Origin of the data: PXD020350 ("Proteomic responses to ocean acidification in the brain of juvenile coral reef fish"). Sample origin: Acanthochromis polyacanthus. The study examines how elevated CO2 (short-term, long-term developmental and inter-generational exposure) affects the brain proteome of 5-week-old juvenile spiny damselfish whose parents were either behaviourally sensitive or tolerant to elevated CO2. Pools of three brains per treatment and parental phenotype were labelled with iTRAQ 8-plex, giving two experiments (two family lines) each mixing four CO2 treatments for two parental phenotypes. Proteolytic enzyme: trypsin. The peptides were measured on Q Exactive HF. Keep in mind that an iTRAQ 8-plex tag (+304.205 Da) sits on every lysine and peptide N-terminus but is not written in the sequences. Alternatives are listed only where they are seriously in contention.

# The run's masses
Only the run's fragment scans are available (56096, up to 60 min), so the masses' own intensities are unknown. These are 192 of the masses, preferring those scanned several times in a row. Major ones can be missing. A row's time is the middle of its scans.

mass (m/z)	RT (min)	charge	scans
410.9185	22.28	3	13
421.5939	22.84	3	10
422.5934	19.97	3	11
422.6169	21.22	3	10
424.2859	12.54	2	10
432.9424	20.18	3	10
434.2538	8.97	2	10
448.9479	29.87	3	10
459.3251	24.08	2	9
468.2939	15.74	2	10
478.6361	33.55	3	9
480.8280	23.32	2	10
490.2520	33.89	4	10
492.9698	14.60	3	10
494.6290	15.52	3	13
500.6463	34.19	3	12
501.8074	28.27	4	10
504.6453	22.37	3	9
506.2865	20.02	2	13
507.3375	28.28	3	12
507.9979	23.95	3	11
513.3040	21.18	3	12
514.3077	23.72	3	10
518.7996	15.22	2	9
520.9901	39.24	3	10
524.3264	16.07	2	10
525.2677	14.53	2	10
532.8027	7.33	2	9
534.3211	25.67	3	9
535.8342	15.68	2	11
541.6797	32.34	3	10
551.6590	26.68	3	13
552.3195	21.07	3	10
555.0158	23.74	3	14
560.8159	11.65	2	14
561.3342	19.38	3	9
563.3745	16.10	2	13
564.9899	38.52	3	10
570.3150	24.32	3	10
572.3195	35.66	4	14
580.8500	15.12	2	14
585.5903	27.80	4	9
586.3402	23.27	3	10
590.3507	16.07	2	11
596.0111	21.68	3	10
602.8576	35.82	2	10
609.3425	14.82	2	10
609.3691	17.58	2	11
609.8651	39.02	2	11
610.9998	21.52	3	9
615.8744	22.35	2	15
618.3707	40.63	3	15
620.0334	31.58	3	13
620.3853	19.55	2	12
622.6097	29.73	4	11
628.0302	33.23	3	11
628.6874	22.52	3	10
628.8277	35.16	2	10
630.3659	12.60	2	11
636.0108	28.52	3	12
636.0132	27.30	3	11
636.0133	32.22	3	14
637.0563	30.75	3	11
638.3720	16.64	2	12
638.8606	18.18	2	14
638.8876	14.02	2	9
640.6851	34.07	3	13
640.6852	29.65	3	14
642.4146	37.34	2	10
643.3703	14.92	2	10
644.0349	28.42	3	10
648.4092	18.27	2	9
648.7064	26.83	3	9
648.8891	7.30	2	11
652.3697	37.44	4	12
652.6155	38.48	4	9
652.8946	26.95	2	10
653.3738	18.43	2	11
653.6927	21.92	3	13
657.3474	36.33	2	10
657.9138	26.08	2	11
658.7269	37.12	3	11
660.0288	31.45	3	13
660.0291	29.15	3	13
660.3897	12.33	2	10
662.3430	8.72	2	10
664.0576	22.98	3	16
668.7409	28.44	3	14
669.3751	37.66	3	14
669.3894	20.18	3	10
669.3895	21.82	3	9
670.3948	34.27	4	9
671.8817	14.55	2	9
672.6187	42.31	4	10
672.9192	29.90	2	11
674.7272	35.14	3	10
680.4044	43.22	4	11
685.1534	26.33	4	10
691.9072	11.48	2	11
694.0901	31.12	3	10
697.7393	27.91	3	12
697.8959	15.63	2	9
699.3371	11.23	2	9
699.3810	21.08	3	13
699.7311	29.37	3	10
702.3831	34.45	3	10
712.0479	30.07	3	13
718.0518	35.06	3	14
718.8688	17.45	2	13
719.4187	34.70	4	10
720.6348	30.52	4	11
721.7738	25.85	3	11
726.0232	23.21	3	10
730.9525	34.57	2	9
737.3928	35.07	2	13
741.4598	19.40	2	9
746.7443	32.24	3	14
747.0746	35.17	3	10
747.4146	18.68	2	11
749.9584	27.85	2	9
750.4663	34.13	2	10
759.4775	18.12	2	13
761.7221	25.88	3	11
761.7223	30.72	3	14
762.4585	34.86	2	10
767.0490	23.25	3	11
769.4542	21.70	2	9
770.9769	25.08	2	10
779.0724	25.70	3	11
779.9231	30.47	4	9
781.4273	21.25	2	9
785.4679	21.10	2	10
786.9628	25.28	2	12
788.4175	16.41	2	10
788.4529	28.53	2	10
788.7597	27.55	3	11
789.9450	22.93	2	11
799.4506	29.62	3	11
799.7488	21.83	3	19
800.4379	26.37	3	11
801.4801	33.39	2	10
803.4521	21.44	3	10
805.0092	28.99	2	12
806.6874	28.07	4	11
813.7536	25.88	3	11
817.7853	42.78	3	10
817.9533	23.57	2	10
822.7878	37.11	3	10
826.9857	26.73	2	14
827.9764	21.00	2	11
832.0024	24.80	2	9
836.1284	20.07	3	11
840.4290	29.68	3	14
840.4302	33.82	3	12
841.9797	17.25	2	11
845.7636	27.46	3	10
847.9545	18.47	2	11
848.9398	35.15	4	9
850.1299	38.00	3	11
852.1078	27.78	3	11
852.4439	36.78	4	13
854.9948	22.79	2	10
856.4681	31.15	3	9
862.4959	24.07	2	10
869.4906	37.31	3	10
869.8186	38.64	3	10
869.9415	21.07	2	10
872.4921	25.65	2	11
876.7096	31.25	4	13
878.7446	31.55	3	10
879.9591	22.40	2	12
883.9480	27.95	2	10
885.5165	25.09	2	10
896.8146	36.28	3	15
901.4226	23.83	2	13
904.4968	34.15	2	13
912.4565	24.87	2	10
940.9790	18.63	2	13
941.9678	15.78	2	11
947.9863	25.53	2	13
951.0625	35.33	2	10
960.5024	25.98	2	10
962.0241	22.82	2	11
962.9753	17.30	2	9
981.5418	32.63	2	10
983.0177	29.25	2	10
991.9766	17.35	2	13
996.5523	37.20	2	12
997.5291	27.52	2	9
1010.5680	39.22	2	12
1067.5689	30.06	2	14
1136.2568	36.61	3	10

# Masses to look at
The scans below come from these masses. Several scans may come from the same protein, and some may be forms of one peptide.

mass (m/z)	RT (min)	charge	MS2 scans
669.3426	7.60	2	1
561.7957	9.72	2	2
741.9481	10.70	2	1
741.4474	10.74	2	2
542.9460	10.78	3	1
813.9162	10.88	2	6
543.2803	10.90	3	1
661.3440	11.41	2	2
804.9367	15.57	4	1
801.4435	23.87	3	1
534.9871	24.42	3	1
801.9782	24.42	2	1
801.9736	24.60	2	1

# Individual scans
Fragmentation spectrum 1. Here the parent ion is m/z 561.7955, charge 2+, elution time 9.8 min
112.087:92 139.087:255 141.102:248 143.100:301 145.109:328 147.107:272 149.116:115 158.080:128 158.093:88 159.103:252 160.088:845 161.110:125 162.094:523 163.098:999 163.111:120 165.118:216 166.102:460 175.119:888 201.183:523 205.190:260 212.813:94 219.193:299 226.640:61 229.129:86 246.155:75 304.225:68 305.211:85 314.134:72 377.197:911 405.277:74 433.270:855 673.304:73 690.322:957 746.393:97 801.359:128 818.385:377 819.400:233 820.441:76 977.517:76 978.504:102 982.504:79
Labelled peaks:
immonium R-NH3: 112.087
y1-NH3: 158.093
y1: 175.119
y2-NH3: 229.129
y2: 246.155
intact tag: 305.211
internal-PTD: 314.134
y3: 377.197
a1: 405.277
b1: 433.270
y6-NH3: 673.304
y6: 690.322
b4: 746.393
Top candidate: QPTDMAR (confidence 0.90)
Protein: Calcium dependent secretion activator (A0A3Q1GJW7)

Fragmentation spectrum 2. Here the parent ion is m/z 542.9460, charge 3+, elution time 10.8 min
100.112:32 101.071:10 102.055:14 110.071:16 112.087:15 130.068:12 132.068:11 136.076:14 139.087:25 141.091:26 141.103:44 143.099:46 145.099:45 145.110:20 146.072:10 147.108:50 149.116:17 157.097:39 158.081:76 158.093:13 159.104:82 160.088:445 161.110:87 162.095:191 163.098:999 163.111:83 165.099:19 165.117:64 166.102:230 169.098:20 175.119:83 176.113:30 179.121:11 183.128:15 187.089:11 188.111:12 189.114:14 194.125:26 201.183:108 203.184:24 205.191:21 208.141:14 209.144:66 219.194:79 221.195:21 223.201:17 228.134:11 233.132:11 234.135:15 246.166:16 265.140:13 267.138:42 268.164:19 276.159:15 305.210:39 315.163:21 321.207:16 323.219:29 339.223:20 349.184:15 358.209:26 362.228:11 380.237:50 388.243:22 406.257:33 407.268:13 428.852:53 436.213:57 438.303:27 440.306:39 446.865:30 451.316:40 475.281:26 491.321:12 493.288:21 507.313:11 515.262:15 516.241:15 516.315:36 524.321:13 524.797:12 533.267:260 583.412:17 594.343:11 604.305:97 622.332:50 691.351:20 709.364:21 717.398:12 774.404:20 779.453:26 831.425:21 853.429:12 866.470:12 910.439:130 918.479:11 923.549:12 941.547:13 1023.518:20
Labelled peaks:
immonium E: 102.055
immonium R-NH3: 112.087
y1-NH3: 158.093
y1: 175.119
internal-GGL: 228.134
y5^2: 267.138
intact tag: 305.210
internal-SGGL: 315.163
y3: 349.184
b1: 406.257
y4: 436.213
b2-H2O: 475.281
b2: 493.288
y5-H2O: 515.262
y5-NH3: 516.241
y5: 533.267
a3: 594.343
y6: 604.305
b3: 622.332
b4-H2O: 691.351
b4: 709.364
y7: 717.398
y8: 774.404
y9: 831.425
b6: 853.429
b7: 910.439
y10: 918.479
b8: 1023.518
Top candidate: TSESSGGLAPSSSR (confidence 0.99)
Protein: Calcium dependent secretion activator (A0A3Q1GJW7)

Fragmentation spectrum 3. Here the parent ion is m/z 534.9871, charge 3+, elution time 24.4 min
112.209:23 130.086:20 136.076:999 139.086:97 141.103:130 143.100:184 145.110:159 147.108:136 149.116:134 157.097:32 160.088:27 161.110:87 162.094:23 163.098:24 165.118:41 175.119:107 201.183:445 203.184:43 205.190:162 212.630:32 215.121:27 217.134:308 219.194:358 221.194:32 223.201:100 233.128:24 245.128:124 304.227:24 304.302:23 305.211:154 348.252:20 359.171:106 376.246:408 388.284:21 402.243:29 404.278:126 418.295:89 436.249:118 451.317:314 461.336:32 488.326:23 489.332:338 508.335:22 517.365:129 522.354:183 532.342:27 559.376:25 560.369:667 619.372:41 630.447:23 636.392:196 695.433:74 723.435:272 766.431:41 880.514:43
Labelled peaks:
immonium Y: 136.076
internal-PF-CO: 217.134
internal-PF: 245.128
intact tag: 305.211
a1: 348.252
internal-PFN: 359.171
b1: 376.246
y1: 451.317
a2: 461.336
b2: 489.332
y2: 522.354
b3: 560.369
y3-NH3: 619.372
y3: 636.392
a4: 695.433
b4: 723.435
y4-NH3: 766.431
y5: 880.514
Top candidate: AIAYPFNAK (confidence 0.99)
Protein: Calcium dependent secretion activator (A0A3Q1GJW7)

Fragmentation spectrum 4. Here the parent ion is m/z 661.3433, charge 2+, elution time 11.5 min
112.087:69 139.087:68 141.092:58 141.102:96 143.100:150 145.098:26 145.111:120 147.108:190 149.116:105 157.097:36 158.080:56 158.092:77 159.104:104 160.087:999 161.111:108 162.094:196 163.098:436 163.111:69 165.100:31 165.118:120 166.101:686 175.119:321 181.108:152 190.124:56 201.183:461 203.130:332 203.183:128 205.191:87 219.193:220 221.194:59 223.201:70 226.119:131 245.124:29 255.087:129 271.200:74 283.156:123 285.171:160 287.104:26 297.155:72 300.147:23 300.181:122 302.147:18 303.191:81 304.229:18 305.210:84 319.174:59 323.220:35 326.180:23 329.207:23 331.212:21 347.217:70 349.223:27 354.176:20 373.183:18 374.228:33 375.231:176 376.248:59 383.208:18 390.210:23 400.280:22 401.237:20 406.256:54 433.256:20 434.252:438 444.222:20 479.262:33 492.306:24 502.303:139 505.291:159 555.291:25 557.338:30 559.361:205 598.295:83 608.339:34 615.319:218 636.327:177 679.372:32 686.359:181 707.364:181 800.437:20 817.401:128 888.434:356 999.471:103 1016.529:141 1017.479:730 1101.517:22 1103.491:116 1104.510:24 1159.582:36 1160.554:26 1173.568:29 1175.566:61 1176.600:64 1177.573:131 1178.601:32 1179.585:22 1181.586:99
Labelled peaks:
immonium R-NH3: 112.087
y1-NH3: 158.092
y1: 175.119
y2-NH3: 245.124
internal-APQ: 297.155
y3-NH3: 302.147
intact tag: 305.210
y3: 319.174
internal-PQAG: 354.176
y4-NH3: 373.183
y4: 390.210
a1: 406.256
b1: 434.252
b2: 505.291
y6-NH3: 598.295
a3: 608.339
y6: 615.319
b3: 636.327
a4: 679.372
y7: 686.359
b4: 707.364
y8: 817.401
y9: 888.434
Top candidate: EAMAPQAGSR (confidence 0.99)
Protein: Calcium dependent secretion activator (A0A3Q1GJW7)

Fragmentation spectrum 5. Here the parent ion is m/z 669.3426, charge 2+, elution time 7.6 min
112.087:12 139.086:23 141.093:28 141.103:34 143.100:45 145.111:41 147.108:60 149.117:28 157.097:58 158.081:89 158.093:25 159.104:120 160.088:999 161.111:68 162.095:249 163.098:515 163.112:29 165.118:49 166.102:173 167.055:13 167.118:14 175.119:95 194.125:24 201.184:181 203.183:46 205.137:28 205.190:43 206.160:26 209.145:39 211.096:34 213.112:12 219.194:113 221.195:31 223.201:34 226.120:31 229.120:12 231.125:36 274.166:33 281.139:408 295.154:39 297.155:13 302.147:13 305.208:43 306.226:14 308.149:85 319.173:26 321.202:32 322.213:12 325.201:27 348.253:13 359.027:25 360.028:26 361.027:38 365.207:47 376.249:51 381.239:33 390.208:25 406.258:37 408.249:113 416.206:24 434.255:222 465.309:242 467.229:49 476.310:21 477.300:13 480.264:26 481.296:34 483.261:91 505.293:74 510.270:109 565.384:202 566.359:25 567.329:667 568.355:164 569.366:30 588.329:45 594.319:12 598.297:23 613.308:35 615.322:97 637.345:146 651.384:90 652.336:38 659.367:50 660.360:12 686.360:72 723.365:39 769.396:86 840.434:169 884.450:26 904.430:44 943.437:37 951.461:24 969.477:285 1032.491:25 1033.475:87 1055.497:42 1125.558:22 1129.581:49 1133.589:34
Relative to scan 4, the neutral mass is about 16.00 Da heavier. Recurring here: scan 4's b1, b2, y1, y3, y4, y6 and y7. Moved by the same mass: scan 4's b4 to 723.365, y9 to 904.430.
Labelled peaks:
immonium R-NH3: 112.087
y1-NH3: 158.093
y1: 175.119
y3-NH3: 302.147
y3: 319.173
y4: 390.208
a1: 406.258
b1: 434.255
a2: 477.300
b2: 505.293
b3-CH4SO: 588.329
y6-NH3: 598.297
y6: 615.322
parent-CH4SO^2: 637.345
b4-CH4SO: 659.367
y7: 686.360
b4: 723.365
y8-CH4SO: 769.396
y9-CH4SO: 840.434
y9: 904.430
Top candidate: EAM(+15.99)APQAGSR (confidence 0.90)
Protein: Calcium dependent secretion activator (A0A3Q1GJW7)

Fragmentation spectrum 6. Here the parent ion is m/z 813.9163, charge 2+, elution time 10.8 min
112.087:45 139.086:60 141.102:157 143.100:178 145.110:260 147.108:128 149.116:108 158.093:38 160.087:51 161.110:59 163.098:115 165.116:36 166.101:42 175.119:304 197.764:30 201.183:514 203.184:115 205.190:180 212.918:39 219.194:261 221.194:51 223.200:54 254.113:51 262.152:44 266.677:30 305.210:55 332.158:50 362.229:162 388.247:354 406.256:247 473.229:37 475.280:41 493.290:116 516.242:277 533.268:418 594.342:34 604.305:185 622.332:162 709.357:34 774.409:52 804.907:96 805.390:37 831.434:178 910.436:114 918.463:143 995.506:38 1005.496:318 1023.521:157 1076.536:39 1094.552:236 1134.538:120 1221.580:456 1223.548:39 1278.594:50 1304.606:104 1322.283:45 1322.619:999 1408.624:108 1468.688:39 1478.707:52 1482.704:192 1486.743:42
The same neutral mass as scan 2, in a different charge state and at about the same time. Shared peaks include that scan's b7, b8, y1, y5, y6, y8, y9 and y10.
Labelled peaks:
immonium R-NH3: 112.087
y1-NH3: 158.093
y1: 175.119
y2: 262.152
intact tag: 305.210
y3-NH3: 332.158
b1: 406.256
b2-H2O: 475.280
b2: 493.290
y5-NH3: 516.242
y5: 533.268
a3: 594.342
y6: 604.305
b3: 622.332
b4: 709.357
y8: 774.409
parent-H2O^2: 804.907
parent-NH3^2: 805.390
y9: 831.434
b7: 910.436
y10: 918.463
y11: 1005.496
b8: 1023.521
b9-H2O: 1076.536
b9: 1094.552
y12: 1134.538
y13: 1221.580
Top candidate: TSESSGGLAPSSSR (confidence 0.99)
Protein: Calcium dependent secretion activator (A0A3Q1GJW7)

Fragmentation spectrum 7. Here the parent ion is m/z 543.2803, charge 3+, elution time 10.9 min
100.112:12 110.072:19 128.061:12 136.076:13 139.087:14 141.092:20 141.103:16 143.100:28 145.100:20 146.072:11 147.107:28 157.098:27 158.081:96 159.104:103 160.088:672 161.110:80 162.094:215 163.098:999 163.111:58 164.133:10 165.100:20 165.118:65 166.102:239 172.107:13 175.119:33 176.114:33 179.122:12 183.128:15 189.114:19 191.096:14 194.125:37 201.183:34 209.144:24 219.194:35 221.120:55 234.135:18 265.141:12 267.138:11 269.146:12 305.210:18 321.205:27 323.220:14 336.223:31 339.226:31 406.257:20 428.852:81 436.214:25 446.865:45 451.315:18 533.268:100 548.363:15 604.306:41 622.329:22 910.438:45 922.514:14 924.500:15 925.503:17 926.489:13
Labelled peaks:
y1: 175.119
y5^2: 267.138
intact tag: 305.210
b1: 406.257
y4: 436.214
y5: 533.268
y6: 604.306
b3: 622.329
b7: 910.438
Top candidate: TSESSGGLAPSSSR isolated at M+1 (confidence 0.85)
Protein: Calcium dependent secretion activator (A0A3Q1GJW7)

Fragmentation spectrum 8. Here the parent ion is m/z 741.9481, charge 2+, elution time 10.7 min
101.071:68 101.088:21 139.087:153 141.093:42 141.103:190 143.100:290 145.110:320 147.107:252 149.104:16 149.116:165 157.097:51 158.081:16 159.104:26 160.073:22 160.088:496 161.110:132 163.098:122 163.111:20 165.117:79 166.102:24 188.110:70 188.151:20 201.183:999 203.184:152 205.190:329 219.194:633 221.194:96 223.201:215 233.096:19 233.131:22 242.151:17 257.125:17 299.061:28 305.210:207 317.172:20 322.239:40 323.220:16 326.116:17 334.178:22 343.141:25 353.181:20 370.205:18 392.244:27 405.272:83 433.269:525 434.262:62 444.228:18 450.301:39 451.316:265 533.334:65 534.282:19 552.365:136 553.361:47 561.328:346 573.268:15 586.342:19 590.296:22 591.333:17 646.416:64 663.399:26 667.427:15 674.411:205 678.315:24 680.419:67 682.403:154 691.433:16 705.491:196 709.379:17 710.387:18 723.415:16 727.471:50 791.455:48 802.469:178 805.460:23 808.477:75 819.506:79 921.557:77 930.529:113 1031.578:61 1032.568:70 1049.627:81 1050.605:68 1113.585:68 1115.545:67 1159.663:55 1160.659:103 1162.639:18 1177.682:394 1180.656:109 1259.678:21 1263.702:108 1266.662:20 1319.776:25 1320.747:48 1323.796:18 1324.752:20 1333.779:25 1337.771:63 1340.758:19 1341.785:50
Labelled peaks:
immonium Q: 101.071
intact tag: 305.210
internal-QLQ: 370.205
a1: 405.272
b1: 433.269
y1: 451.316
a2: 533.334
y2: 552.365
b2: 561.328
a3: 646.416
y3-NH3: 663.399
b3: 674.411
y3: 680.419
y4-NH3: 791.455
b4: 802.469
y4: 808.477
y5: 921.557
b5: 930.529
b6: 1031.578
y6: 1049.627
Top candidate: QQLQQTK isolated at M+1 (confidence 0.99)
Protein: Calcium dependent secretion activator (A0A3Q1GJW7)

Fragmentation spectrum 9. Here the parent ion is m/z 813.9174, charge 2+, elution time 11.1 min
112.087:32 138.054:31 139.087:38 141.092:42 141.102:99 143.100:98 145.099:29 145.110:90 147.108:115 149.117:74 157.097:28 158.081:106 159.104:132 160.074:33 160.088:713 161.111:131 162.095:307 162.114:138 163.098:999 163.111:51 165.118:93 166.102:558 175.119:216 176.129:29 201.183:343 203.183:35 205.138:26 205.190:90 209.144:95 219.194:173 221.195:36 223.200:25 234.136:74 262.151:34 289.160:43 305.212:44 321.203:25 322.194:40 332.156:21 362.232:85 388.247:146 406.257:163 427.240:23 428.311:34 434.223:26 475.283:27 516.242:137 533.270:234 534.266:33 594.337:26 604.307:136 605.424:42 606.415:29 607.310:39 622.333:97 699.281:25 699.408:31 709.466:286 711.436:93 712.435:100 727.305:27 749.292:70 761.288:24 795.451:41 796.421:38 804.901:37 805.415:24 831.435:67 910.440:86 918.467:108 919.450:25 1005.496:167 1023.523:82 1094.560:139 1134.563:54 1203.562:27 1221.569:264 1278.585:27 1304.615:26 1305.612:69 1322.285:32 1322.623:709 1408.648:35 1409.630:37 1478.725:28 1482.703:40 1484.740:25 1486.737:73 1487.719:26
The same precursor as scan 6 and at about the same time. Shared peaks include scan 6's y1, y2, y5, y6, y9, y10, y11 and y13.
Labelled peaks:
immonium R-NH3: 112.087
y1: 175.119
y2: 262.151
intact tag: 305.212
y3-NH3: 332.156
b1: 406.257
b2-H2O: 475.283
y5-NH3: 516.242
y5: 533.270
a3: 594.337
y6: 604.307
b3: 622.333
parent-H2O^2: 804.901
parent-NH3^2: 805.415
y9: 831.435
b7: 910.440
y10: 918.467
y11: 1005.496
b8: 1023.523
b9: 1094.560
y13-H2O: 1203.562
y13: 1221.569
Top candidate: TSESSGGLAPSSSR (confidence 0.99)
Protein: Calcium dependent secretion activator (A0A3Q1GJW7)

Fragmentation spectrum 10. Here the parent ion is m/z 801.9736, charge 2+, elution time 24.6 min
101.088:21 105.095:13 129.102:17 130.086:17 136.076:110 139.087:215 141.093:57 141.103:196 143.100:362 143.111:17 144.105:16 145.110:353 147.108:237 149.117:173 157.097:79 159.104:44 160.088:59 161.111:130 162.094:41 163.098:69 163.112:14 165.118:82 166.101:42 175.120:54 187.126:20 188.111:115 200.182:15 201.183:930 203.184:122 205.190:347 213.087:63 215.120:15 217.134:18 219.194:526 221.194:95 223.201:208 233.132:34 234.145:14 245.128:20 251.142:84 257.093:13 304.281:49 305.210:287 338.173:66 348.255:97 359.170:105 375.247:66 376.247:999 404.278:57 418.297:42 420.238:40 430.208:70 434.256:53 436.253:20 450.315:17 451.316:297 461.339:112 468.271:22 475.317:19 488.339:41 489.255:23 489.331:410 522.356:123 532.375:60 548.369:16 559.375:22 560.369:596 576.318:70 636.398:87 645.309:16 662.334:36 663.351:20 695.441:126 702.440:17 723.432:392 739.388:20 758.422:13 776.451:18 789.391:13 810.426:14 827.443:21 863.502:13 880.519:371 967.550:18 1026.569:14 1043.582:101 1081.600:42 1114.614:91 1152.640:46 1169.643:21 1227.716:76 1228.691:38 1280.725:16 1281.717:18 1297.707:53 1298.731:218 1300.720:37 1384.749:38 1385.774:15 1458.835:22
Same neutral mass as scan 3, in a different charge state and at about the same time. The peaks in common include scan 3's b1, b2, b3, b4, y1, y2, y3 and y5.
Labelled peaks:
immonium Y: 136.076
intact tag: 305.210
a1: 348.255
internal-PFN: 359.170
b1: 376.247
internal-PFNA: 430.208
y1: 451.316
a2: 461.339
b2: 489.331
y2: 522.356
a3: 532.375
b3: 560.369
y3: 636.398
a4: 695.441
b4: 723.432
y5-NH3: 863.502
y5: 880.519
b6: 967.550
y6-NH3: 1026.569
y6: 1043.582
b7: 1081.600
y7: 1114.614
b8: 1152.640
y8: 1227.716
Top candidate: AIAYPFNAK (confidence 0.99)
Protein: Calcium dependent secretion activator (A0A3Q1GJW7)

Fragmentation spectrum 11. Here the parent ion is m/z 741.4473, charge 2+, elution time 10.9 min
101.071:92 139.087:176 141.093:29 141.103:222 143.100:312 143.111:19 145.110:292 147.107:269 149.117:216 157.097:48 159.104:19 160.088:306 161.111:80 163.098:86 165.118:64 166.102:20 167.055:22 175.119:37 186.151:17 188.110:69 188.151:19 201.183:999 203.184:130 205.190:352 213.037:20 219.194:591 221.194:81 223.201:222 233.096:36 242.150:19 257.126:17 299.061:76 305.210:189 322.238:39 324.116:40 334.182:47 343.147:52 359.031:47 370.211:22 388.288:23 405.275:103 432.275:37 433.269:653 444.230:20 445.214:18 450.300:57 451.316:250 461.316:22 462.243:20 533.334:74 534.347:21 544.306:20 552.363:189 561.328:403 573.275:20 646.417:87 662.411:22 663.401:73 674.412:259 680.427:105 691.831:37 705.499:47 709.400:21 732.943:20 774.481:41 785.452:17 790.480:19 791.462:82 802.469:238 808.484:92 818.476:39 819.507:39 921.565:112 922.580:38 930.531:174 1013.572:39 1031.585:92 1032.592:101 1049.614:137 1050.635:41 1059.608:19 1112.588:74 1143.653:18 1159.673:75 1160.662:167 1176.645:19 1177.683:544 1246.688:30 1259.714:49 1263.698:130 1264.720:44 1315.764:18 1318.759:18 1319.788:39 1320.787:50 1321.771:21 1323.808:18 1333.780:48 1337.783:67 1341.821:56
Labelled peaks:
immonium Q: 101.071
intact tag: 305.210
internal-QLQ: 370.211
a1: 405.275
b1: 433.269
y1: 451.316
a2: 533.334
y2-H2O: 534.347
b2-NH3: 544.306
y2: 552.363
b2: 561.328
a3: 646.417
y3-H2O: 662.411
y3-NH3: 663.401
b3: 674.412
y3: 680.427
parent-NH3^2: 732.943
b4-NH3: 785.452
y4-H2O: 790.480
y4-NH3: 791.462
b4: 802.469
y4: 808.484
y5: 921.565
b5: 930.531
b6-H2O: 1013.572
b6: 1031.585
y6-NH3: 1032.592
y6: 1049.614
Top candidate: QQLQQTK (confidence 0.99)
Protein: Calcium dependent secretion activator (A0A3Q1GJW7)

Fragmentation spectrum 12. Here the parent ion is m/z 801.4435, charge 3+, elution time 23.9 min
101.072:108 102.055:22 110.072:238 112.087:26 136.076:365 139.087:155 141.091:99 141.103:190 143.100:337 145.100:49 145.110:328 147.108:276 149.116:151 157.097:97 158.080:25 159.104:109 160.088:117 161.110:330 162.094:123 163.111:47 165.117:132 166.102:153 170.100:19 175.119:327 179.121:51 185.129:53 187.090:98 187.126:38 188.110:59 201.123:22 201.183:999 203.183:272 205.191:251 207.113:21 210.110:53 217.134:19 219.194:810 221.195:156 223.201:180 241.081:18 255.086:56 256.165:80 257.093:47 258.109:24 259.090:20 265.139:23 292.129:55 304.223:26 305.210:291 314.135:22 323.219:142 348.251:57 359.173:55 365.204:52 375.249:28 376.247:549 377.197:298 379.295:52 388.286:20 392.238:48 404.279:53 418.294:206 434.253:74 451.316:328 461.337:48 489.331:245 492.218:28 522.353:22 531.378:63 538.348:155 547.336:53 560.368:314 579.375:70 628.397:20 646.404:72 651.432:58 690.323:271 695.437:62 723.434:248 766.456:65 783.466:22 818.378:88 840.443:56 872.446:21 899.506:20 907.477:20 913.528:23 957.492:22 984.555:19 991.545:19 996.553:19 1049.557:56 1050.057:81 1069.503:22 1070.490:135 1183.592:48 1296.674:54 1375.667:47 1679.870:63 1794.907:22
Compared with scan 3, the neutral mass is about 799.37 Da heavier. Shared peaks include that scan's b1, b2, b3 and b4. Moved by the same mass: that scan's y5 to 1679.870 (y12 here).
Labelled peaks:
immonium Q: 101.072
immonium R-NH3: 112.087
immonium Y: 136.076
y1: 175.119
intact tag: 305.210
internal-PTD: 314.135
a1: 348.251
internal-PFN: 359.173
b1: 376.247
y3: 377.197
a2: 461.337
b2: 489.331
y4: 492.218
b3: 560.368
y6: 690.323
a4: 695.437
b4: 723.434
y7: 818.378
y12^2: 840.443
y14^2: 957.492
y12: 1679.870
Top candidate: AIAYPFNAKQPTDMAR (confidence 0.99)
Protein: Calcium dependent secretion activator (A0A3Q1GJW7)

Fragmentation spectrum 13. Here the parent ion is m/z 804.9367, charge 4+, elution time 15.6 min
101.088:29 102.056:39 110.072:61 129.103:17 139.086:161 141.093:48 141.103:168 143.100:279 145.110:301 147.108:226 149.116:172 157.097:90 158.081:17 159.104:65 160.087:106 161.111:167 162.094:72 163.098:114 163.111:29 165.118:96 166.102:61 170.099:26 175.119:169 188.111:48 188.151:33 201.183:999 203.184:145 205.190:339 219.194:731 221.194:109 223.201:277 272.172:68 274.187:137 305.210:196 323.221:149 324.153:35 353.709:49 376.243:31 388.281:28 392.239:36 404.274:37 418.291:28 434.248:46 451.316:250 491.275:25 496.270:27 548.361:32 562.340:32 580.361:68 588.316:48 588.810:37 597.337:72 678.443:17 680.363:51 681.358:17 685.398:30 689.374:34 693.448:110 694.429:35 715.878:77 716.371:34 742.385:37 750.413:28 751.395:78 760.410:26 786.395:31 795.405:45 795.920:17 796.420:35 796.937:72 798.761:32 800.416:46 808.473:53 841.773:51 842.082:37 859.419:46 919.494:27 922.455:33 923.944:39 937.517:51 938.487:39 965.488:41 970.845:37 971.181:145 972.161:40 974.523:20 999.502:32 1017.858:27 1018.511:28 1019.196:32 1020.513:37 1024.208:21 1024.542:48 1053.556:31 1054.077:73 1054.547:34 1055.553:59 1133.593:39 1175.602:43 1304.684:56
Labelled peaks:
immonium E: 102.056
intact tag: 305.210
b4^2: 353.709
b1: 392.239
y1: 451.316
b7^2: 496.270
y2-H2O: 562.340
y2: 580.361
b9^2: 588.316
b11^2: 680.363
y6^2: 685.398
b4-NH3: 689.374
y3: 693.448
b12^2: 715.878
y15^3: 742.385
b13^2: 751.395
b17^3: 760.410
b14-NH3^2: 786.395
parent-NH3^4: 800.416
y4: 808.473
b19^3: 841.773
b15^2: 859.419
y5-H2O: 919.494
b21^3: 922.455
b16^2: 923.944
y5: 937.517
b7-NH3: 974.523
y14-H2O^2: 1055.553
b9: 1175.602
Top candidate: SSARPTSPSPSAASEEKEDLEK isolated at M+1 (confidence 0.99)
Protein: Calcium dependent secretion activator (A0A3Q1GJW7)

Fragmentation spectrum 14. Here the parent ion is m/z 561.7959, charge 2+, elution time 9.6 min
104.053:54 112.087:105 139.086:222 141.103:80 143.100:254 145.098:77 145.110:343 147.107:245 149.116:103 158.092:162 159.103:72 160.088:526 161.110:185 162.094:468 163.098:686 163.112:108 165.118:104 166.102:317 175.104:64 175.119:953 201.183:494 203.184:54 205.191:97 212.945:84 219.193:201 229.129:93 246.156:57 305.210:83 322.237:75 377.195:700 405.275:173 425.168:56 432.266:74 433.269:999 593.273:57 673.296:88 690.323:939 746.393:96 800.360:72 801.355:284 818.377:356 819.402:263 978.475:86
The same precursor as scan 1 and at about the same time. Shared peaks include that scan's b1, b4, y1, y2, y3 and y6.
Labelled peaks:
immonium M: 104.053
immonium R-NH3: 112.087
y1-NH3: 158.092
y1: 175.119
y2-NH3: 229.129
y2: 246.156
intact tag: 305.210
y3: 377.195
a1: 405.275
b1: 433.269
y5: 593.273
y6-NH3: 673.296
y6: 690.323
b4: 746.393
Top candidate: QPTDMAR (confidence 0.98)
Protein: Calcium dependent secretion activator (A0A3Q1GJW7)

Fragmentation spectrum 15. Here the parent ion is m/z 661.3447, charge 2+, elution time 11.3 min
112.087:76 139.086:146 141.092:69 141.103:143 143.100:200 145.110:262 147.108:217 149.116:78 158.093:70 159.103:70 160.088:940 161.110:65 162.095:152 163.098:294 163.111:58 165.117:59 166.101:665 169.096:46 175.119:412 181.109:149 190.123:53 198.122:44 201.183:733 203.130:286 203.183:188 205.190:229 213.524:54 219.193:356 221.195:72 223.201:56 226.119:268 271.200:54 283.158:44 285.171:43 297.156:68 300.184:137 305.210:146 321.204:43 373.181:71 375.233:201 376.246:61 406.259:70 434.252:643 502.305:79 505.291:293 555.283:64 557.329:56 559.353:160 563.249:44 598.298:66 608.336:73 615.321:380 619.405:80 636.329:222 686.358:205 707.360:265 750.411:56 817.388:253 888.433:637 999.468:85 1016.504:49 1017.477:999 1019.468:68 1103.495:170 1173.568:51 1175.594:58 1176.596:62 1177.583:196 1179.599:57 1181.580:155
Same precursor as scan 4 and at about the same time. Shared peaks include scan 4's b2, b3, b4, y1, y6, y7, y8 and y9.
Labelled peaks:
immonium R-NH3: 112.087
y1-NH3: 158.093
y1: 175.119
internal-APQ: 297.156
intact tag: 305.210
y4-NH3: 373.181
a1: 406.259
b1: 434.252
b2: 505.291
y6-NH3: 598.298
a3: 608.336
y6: 615.321
b3: 636.329
y7: 686.358
b4: 707.360
y8: 817.388
y9: 888.433
Top candidate: EAMAPQAGSR (confidence 0.99)
Protein: Calcium dependent secretion activator (A0A3Q1GJW7)

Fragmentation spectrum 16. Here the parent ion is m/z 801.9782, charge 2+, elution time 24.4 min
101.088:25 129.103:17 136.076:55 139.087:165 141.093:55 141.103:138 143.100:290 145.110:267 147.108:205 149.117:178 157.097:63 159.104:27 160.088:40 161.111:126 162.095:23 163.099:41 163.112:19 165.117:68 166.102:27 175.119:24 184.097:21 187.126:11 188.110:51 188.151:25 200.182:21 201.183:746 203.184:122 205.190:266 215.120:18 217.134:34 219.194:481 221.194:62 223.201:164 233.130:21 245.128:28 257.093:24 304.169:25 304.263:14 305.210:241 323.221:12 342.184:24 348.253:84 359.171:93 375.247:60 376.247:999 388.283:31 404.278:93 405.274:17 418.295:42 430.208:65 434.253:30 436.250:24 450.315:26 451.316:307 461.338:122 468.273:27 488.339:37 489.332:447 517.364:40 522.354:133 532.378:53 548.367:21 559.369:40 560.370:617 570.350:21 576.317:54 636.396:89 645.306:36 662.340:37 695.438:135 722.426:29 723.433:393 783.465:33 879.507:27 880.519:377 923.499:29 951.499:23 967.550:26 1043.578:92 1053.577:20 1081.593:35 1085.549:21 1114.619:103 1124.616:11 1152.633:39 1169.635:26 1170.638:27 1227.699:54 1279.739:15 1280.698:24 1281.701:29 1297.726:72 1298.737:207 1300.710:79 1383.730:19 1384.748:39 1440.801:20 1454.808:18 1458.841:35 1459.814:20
The same neutral mass as scan 3, in a different charge state and at about the same time. Shared peaks include scan 3's b1, b2, b3, b4, y1, y2, y3 and y5.
Labelled peaks:
immonium Y: 136.076
internal-PF-CO: 217.134
internal-PF: 245.128
intact tag: 305.210
a1: 348.253
internal-PFN: 359.171
b1: 376.247
internal-PFNA: 430.208
y1: 451.316
a2: 461.338
b2: 489.332
y2: 522.354
a3: 532.378
b3: 560.370
y3: 636.396
a4: 695.438
b4: 723.433
y4: 783.465
y5: 880.519
b6: 967.550
y6: 1043.578
b7: 1081.593
y7: 1114.619
b8: 1152.633
y8: 1227.699
Top candidate: AIAYPFNAK (confidence 0.99)
Protein: Calcium dependent secretion activator (A0A3Q1GJW7)

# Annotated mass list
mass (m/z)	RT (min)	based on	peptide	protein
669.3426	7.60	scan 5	EAM(+15.99)APQAGSR	Calcium dependent secretion activator (A0A3Q1GJW7)
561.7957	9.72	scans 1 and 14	QPTDMAR	Calcium dependent secretion activator (A0A3Q1GJW7)
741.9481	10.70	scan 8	QQLQQTK isolated at M+1	Calcium dependent secretion activator (A0A3Q1GJW7)
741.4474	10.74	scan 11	QQLQQTK	Calcium dependent secretion activator (A0A3Q1GJW7)
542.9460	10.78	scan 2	TSESSGGLAPSSSR	Calcium dependent secretion activator (A0A3Q1GJW7)
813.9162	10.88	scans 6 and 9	TSESSGGLAPSSSR	Calcium dependent secretion activator (A0A3Q1GJW7)
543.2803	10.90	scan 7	TSESSGGLAPSSSR isolated at M+1	Calcium dependent secretion activator (A0A3Q1GJW7)
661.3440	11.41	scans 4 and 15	EAMAPQAGSR	Calcium dependent secretion activator (A0A3Q1GJW7)
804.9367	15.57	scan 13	SSARPTSPSPSAASEEKEDLEK isolated at M+1	Calcium dependent secretion activator (A0A3Q1GJW7)
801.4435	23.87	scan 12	AIAYPFNAKQPTDMAR	Calcium dependent secretion activator (A0A3Q1GJW7)
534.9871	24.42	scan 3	AIAYPFNAK	Calcium dependent secretion activator (A0A3Q1GJW7)
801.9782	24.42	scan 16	AIAYPFNAK	Calcium dependent secretion activator (A0A3Q1GJW7)
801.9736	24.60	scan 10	AIAYPFNAK	Calcium dependent secretion activator (A0A3Q1GJW7)

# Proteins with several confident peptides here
- Scans 1, 2, 3, 4, 5, 6, 7, 8, 9, 10, 11, 12, 13, 14, 15 and 16: 7 peptides of Calcium dependent secretion activator (A0A3Q1GJW7). These scans cover residues 21-30, 36-71, 92-107 and 115-121 of its 1333 residues.